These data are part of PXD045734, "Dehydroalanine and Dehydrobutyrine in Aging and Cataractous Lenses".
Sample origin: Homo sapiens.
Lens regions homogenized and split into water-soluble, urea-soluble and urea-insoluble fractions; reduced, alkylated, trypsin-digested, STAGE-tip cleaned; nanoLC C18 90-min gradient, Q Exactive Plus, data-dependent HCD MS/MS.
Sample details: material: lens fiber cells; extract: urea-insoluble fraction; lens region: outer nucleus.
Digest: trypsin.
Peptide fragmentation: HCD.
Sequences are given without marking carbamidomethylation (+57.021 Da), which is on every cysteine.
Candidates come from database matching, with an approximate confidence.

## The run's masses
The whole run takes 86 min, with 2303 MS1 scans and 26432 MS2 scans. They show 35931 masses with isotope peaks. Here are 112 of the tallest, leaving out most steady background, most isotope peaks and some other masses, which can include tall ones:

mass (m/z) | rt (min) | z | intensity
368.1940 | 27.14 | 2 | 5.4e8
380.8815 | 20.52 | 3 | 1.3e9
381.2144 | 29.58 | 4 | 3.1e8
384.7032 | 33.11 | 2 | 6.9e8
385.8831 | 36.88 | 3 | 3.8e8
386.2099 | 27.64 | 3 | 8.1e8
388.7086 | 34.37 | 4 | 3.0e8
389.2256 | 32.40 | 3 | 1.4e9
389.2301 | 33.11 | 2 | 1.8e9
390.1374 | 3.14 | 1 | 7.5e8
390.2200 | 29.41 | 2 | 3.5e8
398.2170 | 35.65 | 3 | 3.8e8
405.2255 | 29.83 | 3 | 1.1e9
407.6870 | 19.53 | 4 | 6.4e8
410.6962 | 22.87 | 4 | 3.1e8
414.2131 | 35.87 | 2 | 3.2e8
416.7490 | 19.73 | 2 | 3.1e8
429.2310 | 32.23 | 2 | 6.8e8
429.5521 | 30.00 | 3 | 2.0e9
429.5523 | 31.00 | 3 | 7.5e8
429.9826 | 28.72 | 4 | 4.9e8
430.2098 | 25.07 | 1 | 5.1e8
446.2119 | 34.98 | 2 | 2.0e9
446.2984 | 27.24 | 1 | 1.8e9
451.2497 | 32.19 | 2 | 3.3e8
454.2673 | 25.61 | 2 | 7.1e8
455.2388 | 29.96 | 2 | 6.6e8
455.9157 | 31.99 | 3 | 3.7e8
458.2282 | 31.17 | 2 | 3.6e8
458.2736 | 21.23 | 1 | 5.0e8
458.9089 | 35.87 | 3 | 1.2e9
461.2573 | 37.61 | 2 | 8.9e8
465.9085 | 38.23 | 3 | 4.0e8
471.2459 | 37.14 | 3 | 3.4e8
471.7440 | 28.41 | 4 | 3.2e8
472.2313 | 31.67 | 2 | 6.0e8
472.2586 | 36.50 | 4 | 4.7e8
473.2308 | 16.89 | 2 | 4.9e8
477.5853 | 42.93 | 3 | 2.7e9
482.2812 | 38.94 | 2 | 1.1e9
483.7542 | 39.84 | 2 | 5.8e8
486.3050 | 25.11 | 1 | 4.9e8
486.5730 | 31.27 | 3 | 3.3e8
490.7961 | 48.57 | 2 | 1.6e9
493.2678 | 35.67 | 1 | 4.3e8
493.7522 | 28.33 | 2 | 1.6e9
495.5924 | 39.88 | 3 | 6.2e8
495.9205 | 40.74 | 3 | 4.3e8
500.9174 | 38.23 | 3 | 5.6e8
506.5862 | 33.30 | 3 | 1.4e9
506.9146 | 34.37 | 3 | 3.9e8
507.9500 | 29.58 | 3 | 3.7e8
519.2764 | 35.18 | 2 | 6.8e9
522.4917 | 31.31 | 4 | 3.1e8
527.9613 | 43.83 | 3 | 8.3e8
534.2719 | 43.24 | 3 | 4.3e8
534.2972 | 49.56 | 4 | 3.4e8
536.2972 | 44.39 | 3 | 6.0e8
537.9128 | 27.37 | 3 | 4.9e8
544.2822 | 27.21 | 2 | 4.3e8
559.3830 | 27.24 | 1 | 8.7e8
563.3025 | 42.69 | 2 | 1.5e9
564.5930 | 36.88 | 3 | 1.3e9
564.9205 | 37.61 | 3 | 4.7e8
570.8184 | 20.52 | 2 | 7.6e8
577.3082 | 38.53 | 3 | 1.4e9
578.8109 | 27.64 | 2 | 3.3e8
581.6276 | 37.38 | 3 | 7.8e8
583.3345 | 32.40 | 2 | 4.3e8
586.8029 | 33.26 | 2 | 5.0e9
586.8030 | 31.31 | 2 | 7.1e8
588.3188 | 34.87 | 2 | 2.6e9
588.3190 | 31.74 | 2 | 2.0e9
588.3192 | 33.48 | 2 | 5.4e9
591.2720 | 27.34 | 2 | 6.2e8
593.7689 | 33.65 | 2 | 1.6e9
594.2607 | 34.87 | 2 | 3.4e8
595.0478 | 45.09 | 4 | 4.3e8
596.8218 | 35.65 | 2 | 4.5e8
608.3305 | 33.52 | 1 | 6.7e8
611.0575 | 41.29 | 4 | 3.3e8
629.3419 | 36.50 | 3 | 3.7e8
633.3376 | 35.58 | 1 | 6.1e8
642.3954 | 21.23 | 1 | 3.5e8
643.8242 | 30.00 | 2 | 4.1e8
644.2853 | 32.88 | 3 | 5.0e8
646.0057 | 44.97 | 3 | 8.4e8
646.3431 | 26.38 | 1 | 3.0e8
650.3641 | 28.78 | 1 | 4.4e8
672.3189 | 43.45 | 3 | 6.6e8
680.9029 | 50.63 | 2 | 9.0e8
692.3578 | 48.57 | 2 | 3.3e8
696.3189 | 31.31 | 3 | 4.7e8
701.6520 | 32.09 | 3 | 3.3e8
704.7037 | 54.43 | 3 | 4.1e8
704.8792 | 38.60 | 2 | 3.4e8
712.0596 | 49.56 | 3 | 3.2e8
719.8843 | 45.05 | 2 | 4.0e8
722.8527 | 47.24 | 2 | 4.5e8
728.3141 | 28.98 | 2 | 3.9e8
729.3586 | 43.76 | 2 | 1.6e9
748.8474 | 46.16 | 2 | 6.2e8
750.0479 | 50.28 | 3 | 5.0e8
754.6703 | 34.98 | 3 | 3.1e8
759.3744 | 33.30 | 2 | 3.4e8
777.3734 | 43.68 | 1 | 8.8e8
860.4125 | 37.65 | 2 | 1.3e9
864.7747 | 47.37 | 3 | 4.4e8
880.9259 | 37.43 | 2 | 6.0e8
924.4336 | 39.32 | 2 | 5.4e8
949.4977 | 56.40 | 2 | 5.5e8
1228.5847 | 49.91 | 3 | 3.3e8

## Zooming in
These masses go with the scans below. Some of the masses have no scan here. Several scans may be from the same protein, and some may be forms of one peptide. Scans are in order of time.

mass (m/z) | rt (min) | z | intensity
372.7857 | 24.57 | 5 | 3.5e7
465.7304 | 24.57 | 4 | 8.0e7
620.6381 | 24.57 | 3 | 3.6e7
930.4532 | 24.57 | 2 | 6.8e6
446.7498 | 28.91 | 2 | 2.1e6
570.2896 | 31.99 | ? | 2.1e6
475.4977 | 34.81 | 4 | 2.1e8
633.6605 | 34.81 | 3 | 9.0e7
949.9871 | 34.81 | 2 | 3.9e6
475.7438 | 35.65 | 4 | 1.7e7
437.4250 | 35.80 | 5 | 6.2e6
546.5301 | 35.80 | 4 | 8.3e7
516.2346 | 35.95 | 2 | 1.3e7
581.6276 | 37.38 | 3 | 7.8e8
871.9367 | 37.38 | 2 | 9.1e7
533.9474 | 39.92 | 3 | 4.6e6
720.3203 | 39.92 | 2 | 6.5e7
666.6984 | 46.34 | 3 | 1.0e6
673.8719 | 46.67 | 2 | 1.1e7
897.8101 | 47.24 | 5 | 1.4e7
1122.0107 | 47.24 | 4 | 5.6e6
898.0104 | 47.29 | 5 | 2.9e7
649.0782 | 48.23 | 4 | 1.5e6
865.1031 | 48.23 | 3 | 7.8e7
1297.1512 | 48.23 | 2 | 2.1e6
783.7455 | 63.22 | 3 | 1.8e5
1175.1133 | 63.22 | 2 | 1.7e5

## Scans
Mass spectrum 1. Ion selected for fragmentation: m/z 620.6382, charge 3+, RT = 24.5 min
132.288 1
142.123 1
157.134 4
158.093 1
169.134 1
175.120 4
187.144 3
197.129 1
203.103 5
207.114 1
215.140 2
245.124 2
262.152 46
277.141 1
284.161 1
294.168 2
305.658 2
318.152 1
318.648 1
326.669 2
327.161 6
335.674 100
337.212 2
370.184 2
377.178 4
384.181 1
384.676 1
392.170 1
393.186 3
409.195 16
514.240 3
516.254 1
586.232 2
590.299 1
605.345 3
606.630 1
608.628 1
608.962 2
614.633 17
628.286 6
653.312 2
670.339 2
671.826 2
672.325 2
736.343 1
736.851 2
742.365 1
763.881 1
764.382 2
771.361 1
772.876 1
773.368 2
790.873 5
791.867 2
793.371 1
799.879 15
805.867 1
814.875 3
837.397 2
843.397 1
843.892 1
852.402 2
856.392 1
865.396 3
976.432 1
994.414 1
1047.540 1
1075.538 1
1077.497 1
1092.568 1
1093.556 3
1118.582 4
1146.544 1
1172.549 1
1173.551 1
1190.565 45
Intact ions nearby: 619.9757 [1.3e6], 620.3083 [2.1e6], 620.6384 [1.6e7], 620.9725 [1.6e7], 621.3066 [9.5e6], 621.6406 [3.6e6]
Shortlist:
* LTSFRPAACAN[Deamidated]HRDSR [0.99]
Labelled peaks:
158.093  y(1)-NH3
175.120  y(1)
187.144  a(2)
197.129  b(2)-H2O
215.140  b(2)
245.124  y(2)-NH3
262.152  y(2)
284.161  b(3)-H2O
294.168  b(5)-H2O++
326.669  y(5)-H2O++
327.161  y(5)-NH3++
335.674  y(5)++
377.178  y(3)
384.181  y(6)-H2O++
384.676  y(6)-NH3++
393.186  y(6)++
409.195  int N[Deamidated]HR
516.254  y(4)-NH3
586.232  int PAACAN[Deamidated]
605.345  b(5)
614.633  precursor-H2O+++
628.286  y(11)++
653.312  y(5)-NH3
670.339  y(5)
742.365  b(13)++
771.361  y(13)-NH3++
790.873  b(14)-H2O++
799.879  b(14)++
814.875  y(14)-NH3++
843.397  b(15)++
843.892  b(15)++ M+1
865.396  y(15)-NH3++
1047.540  a(10)
1075.538  b(10)
1172.549  b(11)-H2O
1173.551  b(11)-H2O M+1
1190.565  b(11)

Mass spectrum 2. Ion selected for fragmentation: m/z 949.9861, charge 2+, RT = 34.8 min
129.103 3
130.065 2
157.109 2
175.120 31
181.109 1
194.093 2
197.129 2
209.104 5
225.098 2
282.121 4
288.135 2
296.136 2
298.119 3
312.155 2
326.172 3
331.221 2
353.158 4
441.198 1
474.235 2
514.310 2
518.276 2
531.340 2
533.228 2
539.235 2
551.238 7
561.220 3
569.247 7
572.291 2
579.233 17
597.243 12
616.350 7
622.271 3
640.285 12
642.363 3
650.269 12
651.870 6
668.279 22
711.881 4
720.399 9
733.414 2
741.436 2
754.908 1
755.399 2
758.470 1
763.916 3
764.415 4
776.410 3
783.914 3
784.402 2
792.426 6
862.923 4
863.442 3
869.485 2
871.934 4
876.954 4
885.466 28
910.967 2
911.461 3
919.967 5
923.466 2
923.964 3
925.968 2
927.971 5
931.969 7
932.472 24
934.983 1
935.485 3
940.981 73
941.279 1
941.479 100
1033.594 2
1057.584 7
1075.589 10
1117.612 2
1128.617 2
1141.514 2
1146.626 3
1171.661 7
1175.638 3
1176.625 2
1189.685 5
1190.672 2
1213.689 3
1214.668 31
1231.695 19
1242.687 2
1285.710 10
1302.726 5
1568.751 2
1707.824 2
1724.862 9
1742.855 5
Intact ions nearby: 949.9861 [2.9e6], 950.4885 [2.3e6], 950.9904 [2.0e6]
Shortlist:
* EWGSHAPTFQVQSIRR [0.99]
Labelled peaks:
157.109  y(1)-H2O
175.120  y(1)
181.109  int HA-CO
209.104  int HA
225.098  int SH
282.121  int GSH
288.135  a(2)
296.136  int SHA
298.119  b(2)-H2O
331.221  y(2)
353.158  int GSHA
474.235  int PTFQ
514.310  y(4)-NH3
531.340  y(4)
569.247  a(5)
579.233  b(5)-H2O
597.243  b(5)
616.350  y(10)++
640.285  a(6)
650.269  b(6)-H2O
651.870  y(11)++
668.279  b(6)
711.881  y(12)-NH3++
720.399  y(12)++
741.436  y(6)-NH3
754.908  y(13)-H2O++
755.399  y(13)-NH3++
758.470  y(6)
763.916  y(13)++
764.415  y(13)++ M+1
783.914  y(14)-NH3++
792.426  y(14)++
862.923  b(15)++
876.954  y(15)-NH3++
885.466  y(15)++
940.981  precursor-H2O++
941.479  precursor-NH3++
1033.594  y(8)
1117.612  y(9)-NH3
1141.514  b(10)
1213.689  y(10)-H2O
1214.668  y(10)-NH3
1231.695  y(10)
1285.710  y(11)-NH3
1302.726  y(11)
1568.751  b(14)
1707.824  b(15)-NH3
1724.862  b(15)

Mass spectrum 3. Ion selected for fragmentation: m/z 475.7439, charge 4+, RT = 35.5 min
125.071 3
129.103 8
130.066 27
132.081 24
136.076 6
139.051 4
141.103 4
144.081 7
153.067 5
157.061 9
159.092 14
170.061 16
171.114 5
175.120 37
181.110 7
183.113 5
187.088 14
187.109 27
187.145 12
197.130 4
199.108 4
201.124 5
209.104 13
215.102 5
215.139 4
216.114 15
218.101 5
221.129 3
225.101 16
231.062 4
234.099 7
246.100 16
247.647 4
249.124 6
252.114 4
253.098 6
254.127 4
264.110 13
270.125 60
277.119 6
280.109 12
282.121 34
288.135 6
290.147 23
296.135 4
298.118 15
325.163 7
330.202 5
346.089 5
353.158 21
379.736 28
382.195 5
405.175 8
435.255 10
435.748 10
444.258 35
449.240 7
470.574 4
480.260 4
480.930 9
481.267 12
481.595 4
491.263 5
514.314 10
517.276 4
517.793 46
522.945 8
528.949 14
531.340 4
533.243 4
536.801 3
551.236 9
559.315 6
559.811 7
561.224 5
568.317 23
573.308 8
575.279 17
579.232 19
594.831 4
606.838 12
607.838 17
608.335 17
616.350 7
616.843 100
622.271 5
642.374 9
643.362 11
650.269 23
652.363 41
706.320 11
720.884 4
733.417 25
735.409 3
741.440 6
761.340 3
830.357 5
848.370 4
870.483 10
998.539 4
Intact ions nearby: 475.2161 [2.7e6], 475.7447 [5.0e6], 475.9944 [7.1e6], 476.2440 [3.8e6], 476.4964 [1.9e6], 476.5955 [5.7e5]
Relative to scan 2, this peptide measures about 0.99 Da heavier. Recurring here: scan 2's y(1) and y(4). Shifted by that mass, divided by the ion's charge: that scan's y(10)++ to 616.843, y(11)++ to 652.363.
Shortlist:
* EWGSHAPTFQ[Deamidated]VQSIRR [0.99]
Labelled peaks:
159.092  immonium W
171.114  int PT-CO
175.120  y(1)
181.110  int HA-CO
183.113  int SI-H2O
199.108  int PT
201.124  int SI
209.104  int HA
221.129  int TF-CO
225.101  int SH
249.124  int TF
264.110  int GSH-H2O
277.119  int FQ[Deamidated]
282.121  int GSH
288.135  a(2)
296.135  int SHA
298.118  b(2)-H2O
330.202  y(5)++
353.158  int GSHA
379.736  y(6)++
435.255  y(7)-H2O++
435.748  y(7)-NH3++
444.258  y(7)++
480.930  y(12)+++
481.267  y(12)+++ M+1
514.314  y(4)-NH3
517.793  y(8)++
528.949  y(14)+++
531.340  y(4)
559.315  y(9)-H2O++
568.317  y(9)++
579.232  b(5)-H2O
607.838  y(10)-H2O++
608.335  y(10)-NH3++
616.843  y(10)++
642.374  y(5)-NH3
643.362  y(11)-H2O++
650.269  b(6)-H2O
652.363  y(11)++
741.440  y(6)-NH3
848.370  b(8)-H2O
870.483  y(7)-NH3

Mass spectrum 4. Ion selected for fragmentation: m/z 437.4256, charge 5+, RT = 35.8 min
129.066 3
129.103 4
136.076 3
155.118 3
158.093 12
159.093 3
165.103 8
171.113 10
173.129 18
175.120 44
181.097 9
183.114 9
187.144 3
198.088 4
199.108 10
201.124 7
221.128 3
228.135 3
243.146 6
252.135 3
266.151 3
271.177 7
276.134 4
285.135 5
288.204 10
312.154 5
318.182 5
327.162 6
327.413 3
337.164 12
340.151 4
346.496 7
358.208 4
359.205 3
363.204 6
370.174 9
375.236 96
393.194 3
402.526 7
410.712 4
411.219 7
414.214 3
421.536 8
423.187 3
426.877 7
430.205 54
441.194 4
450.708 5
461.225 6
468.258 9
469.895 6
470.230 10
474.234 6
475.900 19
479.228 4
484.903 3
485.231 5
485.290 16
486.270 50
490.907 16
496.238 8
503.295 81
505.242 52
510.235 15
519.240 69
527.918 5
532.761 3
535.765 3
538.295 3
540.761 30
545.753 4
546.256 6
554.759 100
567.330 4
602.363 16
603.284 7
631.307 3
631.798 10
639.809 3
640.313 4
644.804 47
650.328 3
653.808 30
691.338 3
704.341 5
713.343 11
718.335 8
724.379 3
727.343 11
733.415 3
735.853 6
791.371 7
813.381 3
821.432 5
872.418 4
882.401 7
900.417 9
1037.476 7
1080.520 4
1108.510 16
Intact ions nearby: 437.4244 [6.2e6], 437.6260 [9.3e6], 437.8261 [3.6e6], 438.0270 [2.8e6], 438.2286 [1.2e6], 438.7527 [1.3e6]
Shortlist:
* HFREWGSHAPTFQVQSIR [0.99]
Labelled peaks:
158.093  y(1)-NH3
159.093  immonium W
171.113  int PT-CO
173.129  int SI-CO
175.120  y(1)
181.097  int PT-H2O
183.114  int SI-H2O
199.108  int PT
201.124  int SI
228.135  int QV
243.146  y(4)-H2O++
271.177  y(2)-NH3
276.134  int FQ
285.135  b(2)
288.204  y(2)
346.496  b(8)+++
358.208  y(3)-NH3
370.174  b(9)+++
375.236  y(3)
402.526  b(10)+++
450.708  b(7)++
474.234  int PTFQ
485.231  b(12)+++
486.270  y(4)-NH3
503.295  y(4)
510.235  b(8)-H2O++
519.240  b(8)++
527.918  b(13)+++
538.295  y(9)++
545.753  b(9)-H2O++
554.759  b(9)++
602.363  y(5)
603.284  b(10)++
644.804  b(11)-H2O++
653.808  b(11)++
718.335  b(12)-H2O++
727.343  b(12)++
791.371  b(13)++
813.381  b(6)
872.418  a(7)
882.401  b(7)-H2O
900.417  b(7)
1037.476  b(8)
1080.520  a(9)
1108.510  b(9)

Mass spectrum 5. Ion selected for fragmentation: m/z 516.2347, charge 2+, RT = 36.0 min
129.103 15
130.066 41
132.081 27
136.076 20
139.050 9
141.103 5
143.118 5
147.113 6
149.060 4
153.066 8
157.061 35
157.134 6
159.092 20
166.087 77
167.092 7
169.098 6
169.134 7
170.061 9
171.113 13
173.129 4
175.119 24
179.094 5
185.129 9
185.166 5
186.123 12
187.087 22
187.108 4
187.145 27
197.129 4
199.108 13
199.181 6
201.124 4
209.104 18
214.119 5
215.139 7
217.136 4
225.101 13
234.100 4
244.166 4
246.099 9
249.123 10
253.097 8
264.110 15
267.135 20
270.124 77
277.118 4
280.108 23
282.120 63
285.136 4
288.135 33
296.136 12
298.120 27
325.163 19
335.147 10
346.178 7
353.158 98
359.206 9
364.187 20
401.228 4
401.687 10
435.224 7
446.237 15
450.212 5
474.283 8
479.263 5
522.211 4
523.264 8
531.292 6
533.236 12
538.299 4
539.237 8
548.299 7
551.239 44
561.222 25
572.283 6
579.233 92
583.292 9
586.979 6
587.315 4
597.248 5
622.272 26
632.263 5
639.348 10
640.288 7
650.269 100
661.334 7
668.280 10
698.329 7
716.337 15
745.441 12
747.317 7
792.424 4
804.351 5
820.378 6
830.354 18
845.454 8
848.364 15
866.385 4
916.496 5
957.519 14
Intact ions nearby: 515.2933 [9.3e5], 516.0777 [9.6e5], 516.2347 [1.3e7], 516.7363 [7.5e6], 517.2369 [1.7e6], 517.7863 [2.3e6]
Relative to scan 2, the neutral mass is about 867.50 Da lighter. The peaks in common include that scan's b(5) and b(6). Moved by the same mass: that scan's y(8) to 166.087 (y(1) here), y(10) to 364.187 (y(3) here), y(11) to 435.224 (y(4) here).
Shortlist:
* EWGSHAPTF [0.99]
Labelled peaks:
159.092  immonium W
166.087  y(1)
167.092  y(1) M+1
249.123  y(2)-H2O
264.110  int GSH-H2O
267.135  y(2)
282.120  int GSH
288.135  a(2)
296.136  int SHA
298.120  b(2)-H2O
346.178  y(3)-H2O
353.158  int GSHA
364.187  y(3)
435.224  y(4)
572.283  y(5)
579.233  b(5)-H2O
597.248  b(5)
640.288  a(6)
650.269  b(6)-H2O
668.280  b(6)
698.329  y(7)-H2O
716.337  y(7)
747.317  b(7)-H2O
848.364  b(8)-H2O
866.385  b(8)

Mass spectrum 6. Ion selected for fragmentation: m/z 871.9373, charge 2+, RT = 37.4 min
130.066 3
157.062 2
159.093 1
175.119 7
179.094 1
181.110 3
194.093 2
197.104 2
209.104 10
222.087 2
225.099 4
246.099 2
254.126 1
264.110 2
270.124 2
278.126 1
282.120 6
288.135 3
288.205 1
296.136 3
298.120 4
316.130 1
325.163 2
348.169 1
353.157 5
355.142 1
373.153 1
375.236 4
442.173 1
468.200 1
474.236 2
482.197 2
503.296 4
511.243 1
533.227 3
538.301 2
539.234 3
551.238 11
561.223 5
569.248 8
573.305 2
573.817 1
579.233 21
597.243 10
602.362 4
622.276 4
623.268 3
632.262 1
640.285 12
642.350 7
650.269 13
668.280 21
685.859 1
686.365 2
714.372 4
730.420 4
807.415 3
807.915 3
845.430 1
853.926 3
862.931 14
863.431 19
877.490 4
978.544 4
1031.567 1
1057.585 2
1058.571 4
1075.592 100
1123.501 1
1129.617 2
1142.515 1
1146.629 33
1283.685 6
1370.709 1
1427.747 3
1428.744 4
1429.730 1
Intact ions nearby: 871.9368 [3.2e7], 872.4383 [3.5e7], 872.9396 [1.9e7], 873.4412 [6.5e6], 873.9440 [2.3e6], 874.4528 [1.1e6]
Relative to scan 2, this peptide measures about 156.10 Da lighter. Recurring here: that scan's b(5), b(6) and y(1). Shifted by that mass, divided by the ion's charge: that scan's y(4) to 375.236 (y(3) here), y(6) to 602.362 (y(5) here), y(8) to 877.490 (y(7) here), y(10) to 1075.592 (y(9) here), y(10)++ to 538.301 (y(9)++ here).
Shortlist:
* EWGSHAPTFQVQSIR [0.99]
Labelled peaks:
159.093  immonium W
175.119  y(1)
181.110  int HA-CO
197.104  int SH-CO
209.104  int HA
225.099  int SH
264.110  int GSH-H2O
278.126  int SHA-H2O
282.120  int GSH
288.135  a(2)
288.205  y(2)
296.136  int SHA
298.120  b(2)-H2O
316.130  b(2)
353.157  int GSHA
355.142  b(3)-H2O
373.153  b(3)
375.236  y(3)
442.173  b(4)-H2O
468.200  int WGSH
474.236  int PTFQ
503.296  y(4)
538.301  y(9)++
569.248  a(5)
573.305  int PTFQV
573.817  y(10)++
579.233  b(5)-H2O
597.243  b(5)
602.362  y(5)
640.285  a(6)
642.350  y(11)++
650.269  b(6)-H2O
668.280  b(6)
685.859  y(12)++
686.365  y(12)++ M+1
714.372  y(13)++
730.420  y(6)
807.415  y(14)++
807.915  y(14)++ M+1
862.931  precursor-H2O++
863.431  precursor-NH3++
877.490  y(7)
978.544  y(8)
1057.585  y(9)-H2O
1058.571  y(9)-NH3
1075.592  y(9)
1123.501  b(10)-H2O
1129.617  y(10)-NH3
1146.629  y(10)
1283.685  y(11)
1370.709  y(12)
1427.747  y(13)
1428.744  y(13) M+1

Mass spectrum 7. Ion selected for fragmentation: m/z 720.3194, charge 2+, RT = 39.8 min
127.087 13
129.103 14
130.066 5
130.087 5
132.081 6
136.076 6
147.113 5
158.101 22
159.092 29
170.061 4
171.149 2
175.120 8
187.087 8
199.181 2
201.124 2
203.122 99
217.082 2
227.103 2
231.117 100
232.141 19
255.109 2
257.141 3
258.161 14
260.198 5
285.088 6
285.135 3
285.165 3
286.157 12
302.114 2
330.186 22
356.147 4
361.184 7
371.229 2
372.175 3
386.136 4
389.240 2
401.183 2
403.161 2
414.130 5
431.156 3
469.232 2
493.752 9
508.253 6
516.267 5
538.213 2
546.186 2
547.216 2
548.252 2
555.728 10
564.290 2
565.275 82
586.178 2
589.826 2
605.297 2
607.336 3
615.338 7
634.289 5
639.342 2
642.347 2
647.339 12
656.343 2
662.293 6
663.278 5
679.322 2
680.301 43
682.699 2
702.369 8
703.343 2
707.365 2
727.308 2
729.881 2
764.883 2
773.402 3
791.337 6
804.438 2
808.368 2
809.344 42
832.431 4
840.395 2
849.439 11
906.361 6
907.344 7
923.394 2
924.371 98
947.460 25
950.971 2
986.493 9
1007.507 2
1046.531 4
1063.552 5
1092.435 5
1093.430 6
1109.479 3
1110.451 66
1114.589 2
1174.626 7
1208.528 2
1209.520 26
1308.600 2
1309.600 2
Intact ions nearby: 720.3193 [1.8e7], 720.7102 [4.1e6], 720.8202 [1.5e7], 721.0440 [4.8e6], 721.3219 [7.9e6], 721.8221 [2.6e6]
Shortlist:
* MVVWDEDGFQ[Deamidated]GR [0.99]
Labelled peaks:
159.092  immonium W
175.120  y(1)
203.122  a(2)
231.117  b(2)
232.141  y(2)
258.161  int VW-CO
286.157  int VW
302.114  int WD
330.186  b(3)
361.184  y(3)
401.183  int VWD
431.156  int WDE
508.253  y(4)
516.267  b(4)
546.186  int WDED
547.216  y(9)-NH3++
548.252  y(5)-NH3
555.728  y(9)++
565.275  y(5)
662.293  y(6)-H2O
663.278  y(6)-NH3
680.301  y(6)
791.337  y(7)-H2O
809.344  y(7)
906.361  y(8)-H2O
907.344  y(8)-NH3
924.371  y(8)
1092.435  y(9)-H2O
1093.430  y(9)-NH3
1110.451  y(9)
1209.520  y(10)
1308.600  y(11)
1309.600  y(11) M+1

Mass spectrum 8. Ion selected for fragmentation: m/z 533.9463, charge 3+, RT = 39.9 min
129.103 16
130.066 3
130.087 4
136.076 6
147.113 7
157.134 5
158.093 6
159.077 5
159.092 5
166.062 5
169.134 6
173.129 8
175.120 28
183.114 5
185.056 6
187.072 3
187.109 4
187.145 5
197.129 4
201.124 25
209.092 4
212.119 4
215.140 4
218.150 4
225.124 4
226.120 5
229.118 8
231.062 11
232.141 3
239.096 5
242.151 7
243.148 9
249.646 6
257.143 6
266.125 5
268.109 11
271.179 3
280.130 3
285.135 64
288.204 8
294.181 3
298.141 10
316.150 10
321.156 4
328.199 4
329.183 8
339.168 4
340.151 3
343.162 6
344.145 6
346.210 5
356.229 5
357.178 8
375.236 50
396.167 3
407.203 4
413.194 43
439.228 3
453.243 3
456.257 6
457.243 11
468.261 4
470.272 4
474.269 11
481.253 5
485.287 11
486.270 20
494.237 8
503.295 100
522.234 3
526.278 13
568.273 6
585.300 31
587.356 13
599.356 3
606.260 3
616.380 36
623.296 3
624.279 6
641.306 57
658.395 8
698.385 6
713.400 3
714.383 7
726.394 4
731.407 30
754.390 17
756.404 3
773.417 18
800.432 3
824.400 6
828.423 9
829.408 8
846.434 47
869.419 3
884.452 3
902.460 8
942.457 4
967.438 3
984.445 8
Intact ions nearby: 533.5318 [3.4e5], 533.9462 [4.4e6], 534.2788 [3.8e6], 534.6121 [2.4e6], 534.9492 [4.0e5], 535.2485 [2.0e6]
Shortlist:
* FHQLDIDDLQSIR [0.99]
Labelled peaks:
158.093  y(1)-NH3
173.129  int SI-CO
175.120  y(1)
183.114  int SI-H2O
201.124  int SI
229.118  int LD
231.062  int DD
242.151  int QL
243.148  y(4)-H2O++
257.143  a(2)
266.125  int HQ
271.179  y(2)-NH3
285.135  b(2)
288.204  y(2)
321.156  b(5)++
329.183  int LQS
344.145  int DID
357.178  int QLD
375.236  y(3)
396.167  b(3)-NH3
413.194  b(3)
485.287  y(4)-H2O
486.270  y(4)-NH3
494.237  int HQLD
503.295  y(4)
526.278  b(4)
599.356  y(5)-NH3
616.380  y(5)
623.296  b(5)-H2O
624.279  b(5)-NH3
641.306  b(5)
713.400  y(6)-H2O
714.383  y(6)-NH3
726.394  a(6)
731.407  y(6)
754.390  b(6)
828.423  y(7)-H2O
829.408  y(7)-NH3
846.434  y(7)
869.419  b(7)
984.445  b(8)

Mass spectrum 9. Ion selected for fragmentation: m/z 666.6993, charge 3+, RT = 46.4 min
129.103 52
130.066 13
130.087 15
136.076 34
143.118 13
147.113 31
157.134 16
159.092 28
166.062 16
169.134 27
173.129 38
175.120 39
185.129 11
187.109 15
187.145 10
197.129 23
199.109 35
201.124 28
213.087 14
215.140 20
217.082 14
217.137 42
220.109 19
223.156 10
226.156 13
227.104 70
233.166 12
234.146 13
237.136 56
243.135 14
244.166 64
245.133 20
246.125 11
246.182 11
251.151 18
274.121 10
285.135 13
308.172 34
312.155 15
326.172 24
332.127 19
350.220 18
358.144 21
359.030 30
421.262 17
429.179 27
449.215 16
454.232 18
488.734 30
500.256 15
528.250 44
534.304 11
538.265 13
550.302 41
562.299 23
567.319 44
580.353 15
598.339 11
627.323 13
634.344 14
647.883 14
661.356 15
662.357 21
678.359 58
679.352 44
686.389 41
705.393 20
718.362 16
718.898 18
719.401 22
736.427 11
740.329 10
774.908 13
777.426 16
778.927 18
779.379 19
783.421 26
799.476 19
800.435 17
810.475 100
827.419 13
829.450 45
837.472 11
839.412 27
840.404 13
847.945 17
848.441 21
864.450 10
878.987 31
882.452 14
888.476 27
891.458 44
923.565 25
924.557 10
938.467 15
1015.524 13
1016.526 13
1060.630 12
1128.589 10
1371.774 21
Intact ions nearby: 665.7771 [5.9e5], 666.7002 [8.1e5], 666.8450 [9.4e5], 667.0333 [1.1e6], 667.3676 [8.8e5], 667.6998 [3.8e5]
Shortlist:
* VPEMAVPDVHLPEVQLPK [0.99]
Labelled peaks:
129.103  y(1)-H2O
130.087  y(1)-NH3
147.113  y(1)
169.134  a(2)
197.129  b(2)
226.156  y(2)-H2O
244.166  y(2)
312.155  int VPD
326.172  b(3)
332.127  int EMA
350.220  int VHL
358.144  int PEM
429.179  int PEMA
449.215  int PDVH
454.232  int PEVQ
500.256  a(5)
528.250  b(5)
538.265  b(10)++
562.299  int PDVHL
567.319  int PEVQL
580.353  y(10)++
627.323  b(6)
686.389  y(12)++
810.475  y(7)
839.412  b(8)
923.565  y(8)
938.467  b(9)
1060.630  y(9)
1371.774  y(12)

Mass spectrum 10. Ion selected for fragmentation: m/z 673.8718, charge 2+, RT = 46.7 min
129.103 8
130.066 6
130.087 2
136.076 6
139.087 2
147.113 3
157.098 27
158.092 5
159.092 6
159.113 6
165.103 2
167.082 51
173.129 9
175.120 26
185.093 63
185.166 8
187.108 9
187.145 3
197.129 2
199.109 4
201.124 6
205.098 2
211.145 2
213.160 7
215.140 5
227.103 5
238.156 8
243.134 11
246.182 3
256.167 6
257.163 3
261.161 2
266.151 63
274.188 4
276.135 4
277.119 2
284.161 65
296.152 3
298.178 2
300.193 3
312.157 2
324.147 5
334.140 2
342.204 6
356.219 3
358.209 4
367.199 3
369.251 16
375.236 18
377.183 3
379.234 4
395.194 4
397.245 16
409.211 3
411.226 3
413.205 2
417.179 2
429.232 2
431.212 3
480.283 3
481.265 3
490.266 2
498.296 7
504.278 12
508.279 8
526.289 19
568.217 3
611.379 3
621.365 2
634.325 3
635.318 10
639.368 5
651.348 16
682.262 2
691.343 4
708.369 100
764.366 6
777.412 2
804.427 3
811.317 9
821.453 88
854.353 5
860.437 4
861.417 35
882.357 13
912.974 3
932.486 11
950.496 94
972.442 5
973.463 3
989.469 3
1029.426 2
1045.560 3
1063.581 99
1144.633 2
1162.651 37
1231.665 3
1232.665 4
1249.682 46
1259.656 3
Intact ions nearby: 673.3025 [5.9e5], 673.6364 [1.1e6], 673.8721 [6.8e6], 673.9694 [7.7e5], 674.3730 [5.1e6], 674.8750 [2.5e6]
Shortlist:
* PSVLELGFETVR [0.99]
Labelled peaks:
157.098  a(2)
158.092  y(1)-NH3
159.113  int SV-CO
167.082  b(2)-H2O
173.129  int TV-CO
175.120  y(1)
185.093  b(2)
185.166  int VL-CO
187.108  int SV
201.124  int TV
205.098  int GF
213.160  int VL
215.140  int LE-CO
243.134  int LE
256.167  a(3)
257.163  y(2)-NH3
266.151  b(3)-H2O
274.188  y(2)
277.119  int FE
284.161  b(3)
300.193  int SVL
334.140  int GFE
342.204  int VLE
356.219  int LEL
358.209  y(3)-NH3
369.251  a(4)
375.236  y(3)
379.234  b(4)-H2O
397.245  b(4)
429.232  int SVLE
498.296  a(5)
504.278  y(4)
508.279  b(5)-H2O
526.289  b(5)
611.379  a(6)
621.365  b(6)-H2O
634.325  y(5)-NH3
639.368  b(6)
651.348  y(5)
691.343  y(6)-NH3
708.369  y(6)
804.427  y(7)-NH3
821.453  y(7)
932.486  y(8)-H2O
950.496  y(8)
1063.581  y(9)
1144.633  y(10)-H2O
1162.651  y(10)
1231.665  y(11)-H2O
1232.665  y(11)-NH3
1249.682  y(11)

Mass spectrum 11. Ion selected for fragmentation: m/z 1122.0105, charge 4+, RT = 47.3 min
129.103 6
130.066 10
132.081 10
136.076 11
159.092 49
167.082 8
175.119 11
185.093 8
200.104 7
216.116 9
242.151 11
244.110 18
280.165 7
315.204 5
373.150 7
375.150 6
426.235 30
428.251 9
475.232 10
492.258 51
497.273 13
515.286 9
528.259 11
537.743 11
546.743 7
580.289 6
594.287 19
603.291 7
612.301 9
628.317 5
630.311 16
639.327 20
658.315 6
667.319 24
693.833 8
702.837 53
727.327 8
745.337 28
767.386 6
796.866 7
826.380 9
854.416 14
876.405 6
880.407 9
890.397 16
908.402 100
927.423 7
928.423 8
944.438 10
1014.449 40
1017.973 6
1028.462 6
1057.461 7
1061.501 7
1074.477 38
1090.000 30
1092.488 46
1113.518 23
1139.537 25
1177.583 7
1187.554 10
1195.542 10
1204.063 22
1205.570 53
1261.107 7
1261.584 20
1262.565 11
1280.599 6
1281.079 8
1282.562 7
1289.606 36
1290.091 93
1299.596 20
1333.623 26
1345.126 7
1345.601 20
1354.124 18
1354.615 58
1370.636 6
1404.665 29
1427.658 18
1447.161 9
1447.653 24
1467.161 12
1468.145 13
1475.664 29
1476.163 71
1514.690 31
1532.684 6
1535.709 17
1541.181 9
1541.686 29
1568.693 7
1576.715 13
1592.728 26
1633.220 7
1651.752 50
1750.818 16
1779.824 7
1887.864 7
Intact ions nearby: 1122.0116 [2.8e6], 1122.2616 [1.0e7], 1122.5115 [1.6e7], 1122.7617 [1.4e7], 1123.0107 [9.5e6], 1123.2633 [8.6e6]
Shortlist:
* KGELSDDYPSLQAMGWEGNEVGSFHVHSGAWVCSQFPGYR [0.99]
Labelled peaks:
136.076  immonium Y
159.092  immonium W
167.082  int PS-H2O
175.119  y(1)
185.093  int PS
200.104  int QA
242.151  int LQ
244.110  int GW
373.150  int GWE
375.150  int MGW
426.235  int PSLQ
428.251  b(4)
475.232  y(4)-NH3
492.258  y(4)
497.273  b(5)-H2O
515.286  b(5)
537.743  b(10)-H2O++
546.743  b(10)++
594.287  b(11)-H2O++
603.291  b(11)++
612.301  b(6)-H2O
628.317  int PSLQAM
630.311  b(6)
639.327  y(5)
658.315  b(12)-H2O++
667.319  b(12)++
693.833  b(13)-H2O++
702.837  b(13)++
727.327  b(7)-H2O
745.337  b(7)
767.386  y(6)
796.866  b(15)++
826.380  y(14)++
854.416  y(7)
880.407  a(8)
890.397  b(8)-H2O
908.402  b(8)
944.438  y(16)++
1014.449  y(8)
1017.973  y(17)++
1061.501  y(18)++
1074.477  b(10)-H2O
1090.000  y(19)++
1092.488  b(10)
1113.518  y(9)
1139.537  y(20)++
1177.583  a(11)
1187.554  b(11)-H2O
1195.542  y(21)-NH3++
1204.063  y(21)++
1205.570  b(11)
1280.599  y(23)-H2O++
1281.079  y(23)-NH3++
1282.562  y(10)-NH3
1299.596  y(10)
1333.623  b(12)
1345.601  y(24)-NH3++
1354.124  y(24)++
1370.636  y(11)
1404.665  b(13)
1427.658  y(12)
1447.161  y(25)++
1447.653  y(25)++ M+1
1467.161  y(26)-NH3++
1475.664  y(26)++
1476.163  y(26)++ M+1
1514.690  y(13)
1532.684  y(27)-NH3++
1535.709  b(14)
1541.181  y(27)++
1541.686  y(27)++ M+1
1576.715  y(28)++
1592.728  b(15)
1651.752  y(14)
1750.818  y(15)
1887.864  y(16)

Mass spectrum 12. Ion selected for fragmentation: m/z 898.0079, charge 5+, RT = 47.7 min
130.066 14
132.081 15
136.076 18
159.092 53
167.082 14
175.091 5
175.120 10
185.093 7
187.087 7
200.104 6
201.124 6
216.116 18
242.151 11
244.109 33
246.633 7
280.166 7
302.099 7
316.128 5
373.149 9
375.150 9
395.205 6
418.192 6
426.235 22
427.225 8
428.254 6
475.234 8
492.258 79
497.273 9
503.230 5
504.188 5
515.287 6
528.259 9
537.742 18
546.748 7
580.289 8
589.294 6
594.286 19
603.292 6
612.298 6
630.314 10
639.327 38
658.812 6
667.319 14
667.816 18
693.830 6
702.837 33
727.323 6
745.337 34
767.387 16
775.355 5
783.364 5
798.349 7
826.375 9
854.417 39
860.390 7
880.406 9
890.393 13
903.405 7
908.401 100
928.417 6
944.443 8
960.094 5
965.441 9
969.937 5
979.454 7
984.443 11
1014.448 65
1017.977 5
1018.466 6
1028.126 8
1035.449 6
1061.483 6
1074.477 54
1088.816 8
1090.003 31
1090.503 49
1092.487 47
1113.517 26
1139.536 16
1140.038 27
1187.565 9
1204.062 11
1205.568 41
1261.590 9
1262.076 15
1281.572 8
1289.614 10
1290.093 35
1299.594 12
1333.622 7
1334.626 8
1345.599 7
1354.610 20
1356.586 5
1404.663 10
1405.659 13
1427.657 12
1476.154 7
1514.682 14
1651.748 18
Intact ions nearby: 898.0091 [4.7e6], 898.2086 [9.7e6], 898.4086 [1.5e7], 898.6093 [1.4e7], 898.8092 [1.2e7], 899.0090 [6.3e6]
Compared with scan 11, the neutral mass is about 0.99 Da heavier. Shared peaks include that scan's y(14), y(14)++, y(16)++, y(17)++, y(18)++, y(19)++, y(20)++ and y(21)++. Moved by the same mass, divided by the ion's charge: that scan's y(24)++ to 1354.610, y(26)++ to 1476.154.
Shortlist:
* KGELSDDYPSLQAMGWEGN[Deamidated]EVGSFHVHSGAWVCSQFPGYR [0.95]
Labelled peaks:
136.076  immonium Y
159.092  immonium W
167.082  int PS-H2O
175.120  y(1)
185.093  int PS
200.104  int QA
201.124  int LS
216.116  int GW-CO
242.151  int LQ
244.109  int GW
246.633  y(4)++
302.099  int EGN[Deamidated]
316.128  int WE
373.149  int GWE
375.150  int MGW
395.205  y(3)
426.235  int PSLQ
428.254  b(4)
475.234  y(4)-NH3
492.258  y(4)
497.273  b(5)-H2O
503.230  b(9)++
515.287  b(5)
537.742  b(10)-H2O++
546.748  b(10)++
594.286  b(11)-H2O++
603.292  b(11)++
612.298  b(6)-H2O
630.314  b(6)
639.327  y(5)
658.812  b(12)-NH3++
667.319  b(12)++
667.816  b(12)++ M+1
693.830  b(13)-H2O++
702.837  b(13)++
727.323  b(7)-H2O
745.337  b(7)
767.387  y(6)
826.375  y(14)++
854.417  y(7)
860.390  y(23)+++
880.406  a(8)
890.393  b(8)-H2O
903.405  y(24)+++
908.401  b(8)
944.443  y(16)++
965.441  y(25)+++
984.443  y(26)+++
1014.448  y(8)
1017.977  y(17)++
1028.126  y(27)+++
1061.483  y(18)++
1074.477  b(10)-H2O
1090.003  y(19)++
1090.503  y(19)++ M+1
1092.487  b(10)
1113.517  y(9)
1139.536  y(20)++
1140.038  y(20)++ M+1
1187.565  b(11)-H2O
1204.062  y(21)++
1205.568  b(11)
1290.093  y(23)++
1299.594  y(10)
1333.622  b(12)
1334.626  b(12) M+1
1345.599  y(24)-H2O++
1354.610  y(24)++
1404.663  b(13)
1405.659  b(13) M+1
1427.657  y(12)
1476.154  y(26)++
1514.682  y(13)
1651.748  y(14)

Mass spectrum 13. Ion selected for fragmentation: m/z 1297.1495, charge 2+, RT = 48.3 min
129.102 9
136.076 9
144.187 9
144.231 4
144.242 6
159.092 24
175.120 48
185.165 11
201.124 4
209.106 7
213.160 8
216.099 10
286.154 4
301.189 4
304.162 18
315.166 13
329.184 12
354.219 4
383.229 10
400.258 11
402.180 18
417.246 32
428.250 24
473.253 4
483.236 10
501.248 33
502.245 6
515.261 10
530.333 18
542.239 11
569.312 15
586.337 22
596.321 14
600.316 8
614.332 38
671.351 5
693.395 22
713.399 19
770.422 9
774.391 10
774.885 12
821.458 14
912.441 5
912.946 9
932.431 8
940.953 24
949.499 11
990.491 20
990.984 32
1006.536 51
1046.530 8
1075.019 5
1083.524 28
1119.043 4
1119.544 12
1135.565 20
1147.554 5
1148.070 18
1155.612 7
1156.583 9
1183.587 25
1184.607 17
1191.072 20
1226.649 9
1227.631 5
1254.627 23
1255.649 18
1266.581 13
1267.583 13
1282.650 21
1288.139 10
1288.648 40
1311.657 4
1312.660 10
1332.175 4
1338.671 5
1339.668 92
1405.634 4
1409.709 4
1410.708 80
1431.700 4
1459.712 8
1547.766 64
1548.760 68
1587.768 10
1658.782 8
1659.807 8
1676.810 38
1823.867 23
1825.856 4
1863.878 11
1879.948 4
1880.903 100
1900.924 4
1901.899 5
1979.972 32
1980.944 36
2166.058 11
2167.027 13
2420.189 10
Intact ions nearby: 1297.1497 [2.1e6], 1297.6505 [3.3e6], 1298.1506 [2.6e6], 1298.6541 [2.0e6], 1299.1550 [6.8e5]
Shortlist:
* VLSGAWVGFEHAGFQ[Deamidated]GQQYILER [0.98]
Labelled peaks:
136.076  immonium Y
159.092  immonium W
175.120  y(1)
185.165  a(2)
201.124  int LS
209.106  int HA
213.160  b(2)
216.099  int SGA
286.154  y(2)-H2O
304.162  y(2)
329.184  int LSGA
400.258  a(5)
402.180  int SGAW
417.246  y(3)
428.250  b(5)
530.333  y(4)
586.337  a(6)
596.321  b(6)-H2O
614.332  b(6)
693.395  y(5)
713.399  b(7)
770.422  b(8)
774.391  y(13)++
821.458  y(6)
912.441  y(15)++
912.946  y(15)++ M+1
932.431  y(16)-NH3++
940.953  y(16)++
949.499  y(7)
990.491  y(17)++
990.984  y(17)++ M+1
1006.536  y(8)
1046.530  b(10)
1075.019  y(18)-NH3++
1083.524  y(18)++
1119.043  y(19)++
1135.565  y(9)
1147.554  y(20)++
1183.587  b(11)
1191.072  y(21)++
1254.627  b(12)
1282.650  y(10)
1288.139  precursor-H2O++
1288.648  precursor-NH3++
1311.657  b(13)
1339.668  y(11)
1410.708  y(12)
1547.766  y(13)
1548.760  y(13) M+1
1587.768  b(15)
1658.782  y(14)-H2O
1676.810  y(14)
1823.867  y(15)
1863.878  y(16)-NH3
1880.903  y(16)
1900.924  b(18)
1979.972  y(17)
2166.058  y(18)

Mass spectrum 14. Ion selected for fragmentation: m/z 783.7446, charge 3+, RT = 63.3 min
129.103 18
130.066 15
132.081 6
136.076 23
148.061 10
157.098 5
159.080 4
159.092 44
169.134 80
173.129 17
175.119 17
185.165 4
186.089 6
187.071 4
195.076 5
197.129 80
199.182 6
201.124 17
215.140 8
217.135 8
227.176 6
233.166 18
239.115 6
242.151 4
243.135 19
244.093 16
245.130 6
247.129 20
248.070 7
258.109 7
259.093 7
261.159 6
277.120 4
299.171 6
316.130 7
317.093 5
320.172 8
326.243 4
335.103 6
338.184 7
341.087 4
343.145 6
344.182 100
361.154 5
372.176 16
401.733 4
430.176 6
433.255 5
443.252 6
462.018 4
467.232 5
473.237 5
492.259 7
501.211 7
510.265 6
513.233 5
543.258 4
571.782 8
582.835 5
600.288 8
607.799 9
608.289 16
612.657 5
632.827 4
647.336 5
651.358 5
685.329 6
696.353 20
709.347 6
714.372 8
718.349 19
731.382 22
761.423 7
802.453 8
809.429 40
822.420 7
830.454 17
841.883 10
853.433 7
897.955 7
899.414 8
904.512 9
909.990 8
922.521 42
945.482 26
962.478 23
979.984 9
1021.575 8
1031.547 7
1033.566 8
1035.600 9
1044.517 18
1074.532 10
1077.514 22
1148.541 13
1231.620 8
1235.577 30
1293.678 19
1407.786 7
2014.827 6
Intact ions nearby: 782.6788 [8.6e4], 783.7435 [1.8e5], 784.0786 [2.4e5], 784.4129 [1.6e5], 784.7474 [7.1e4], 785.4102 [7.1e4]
Shortlist:
* SIHTAWLILEELGQEWVPVE [0.99]
Labelled peaks:
148.061  y(1)
159.092  immonium W
173.129  a(2)
201.124  b(2)
247.129  y(2)
299.171  int LGQ
320.172  b(3)-H2O
338.184  b(3)
344.182  y(3)
372.176  int LEE
443.252  y(4)
492.259  b(5)-H2O
501.211  int GQEW
510.265  b(5)
543.258  int QEWV
582.835  b(10)++
647.336  b(11)++
696.353  b(6)
809.429  b(7)
904.512  b(8)-H2O
922.521  b(8)
945.482  b(16)-NH3++
1035.600  b(9)
1293.678  b(11)

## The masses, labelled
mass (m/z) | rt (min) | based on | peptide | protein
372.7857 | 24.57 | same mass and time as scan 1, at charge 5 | LTSFRPAACAN[Deamidated]HRDSR | CRYBA4
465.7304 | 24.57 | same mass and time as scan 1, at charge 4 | LTSFRPAACAN[Deamidated]HRDSR | CRYBA4
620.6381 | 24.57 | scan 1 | LTSFRPAACAN[Deamidated]HRDSR | CRYBA4
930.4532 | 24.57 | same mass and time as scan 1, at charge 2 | LTSFRPAACAN[Deamidated]HRDSR | CRYBA4
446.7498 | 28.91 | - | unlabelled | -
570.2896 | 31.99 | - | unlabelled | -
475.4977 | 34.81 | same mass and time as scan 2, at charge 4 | EWGSHAPTFQVQSIRR | CRYBA4
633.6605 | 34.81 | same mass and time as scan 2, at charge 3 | EWGSHAPTFQVQSIRR | CRYBA4
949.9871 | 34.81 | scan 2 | EWGSHAPTFQVQSIRR | CRYBA4
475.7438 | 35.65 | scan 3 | EWGSHAPTFQ[Deamidated]VQSIRR | CRYBA4
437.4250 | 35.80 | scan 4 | HFREWGSHAPTFQVQSIR | CRYBA4
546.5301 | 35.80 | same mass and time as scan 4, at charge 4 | HFREWGSHAPTFQVQSIR | CRYBA4
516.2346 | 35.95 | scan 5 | EWGSHAPTF | CRYBA4
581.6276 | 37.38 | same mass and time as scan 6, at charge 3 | EWGSHAPTFQVQSIR | CRYBA4
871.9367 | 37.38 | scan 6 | EWGSHAPTFQVQSIR | CRYBA4
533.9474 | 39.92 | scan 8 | FHQLDIDDLQSIR | CBR1 (or a close relative)
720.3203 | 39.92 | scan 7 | MVVWDEDGFQ[Deamidated]GR | CRYBA4
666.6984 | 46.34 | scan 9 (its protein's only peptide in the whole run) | VPEMAVPDVHLPEVQLPK | PRX (rests on one peptide)
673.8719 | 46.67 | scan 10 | PSVLELGFETVR | CRYBA4
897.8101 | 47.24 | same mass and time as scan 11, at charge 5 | KGELSDDYPSLQAMGWEGNEVGSFHVHSGAWVCSQFPGYR | CRYBA4
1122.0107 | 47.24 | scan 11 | KGELSDDYPSLQAMGWEGNEVGSFHVHSGAWVCSQFPGYR | CRYBA4
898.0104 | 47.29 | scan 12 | KGELSDDYPSLQAMGWEGN[Deamidated]EVGSFHVHSGAWVCSQFPGYR | CRYBA4
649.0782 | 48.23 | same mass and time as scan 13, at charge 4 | VLSGAWVGFEHAGFQ[Deamidated]GQQYILER | CRYBA4
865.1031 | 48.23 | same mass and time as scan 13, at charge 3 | VLSGAWVGFEHAGFQ[Deamidated]GQQYILER | CRYBA4
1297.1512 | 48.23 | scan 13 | VLSGAWVGFEHAGFQ[Deamidated]GQQYILER | CRYBA4
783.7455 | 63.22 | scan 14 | SIHTAWLILEELGQEWVPVE | BPGM
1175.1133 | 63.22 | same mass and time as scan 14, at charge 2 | SIHTAWLILEELGQEWVPVE | BPGM

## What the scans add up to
- Scans 1, 2, 3, 4, 5, 6, 7, 10, 11, 12 and 13: 9 peptides of Beta-crystallin A4 (CRYBA4, P53673). These scans cover residues 14-25, 34-45, 49-71, 91-106, 119-158 and 175-193 of its 196 residues.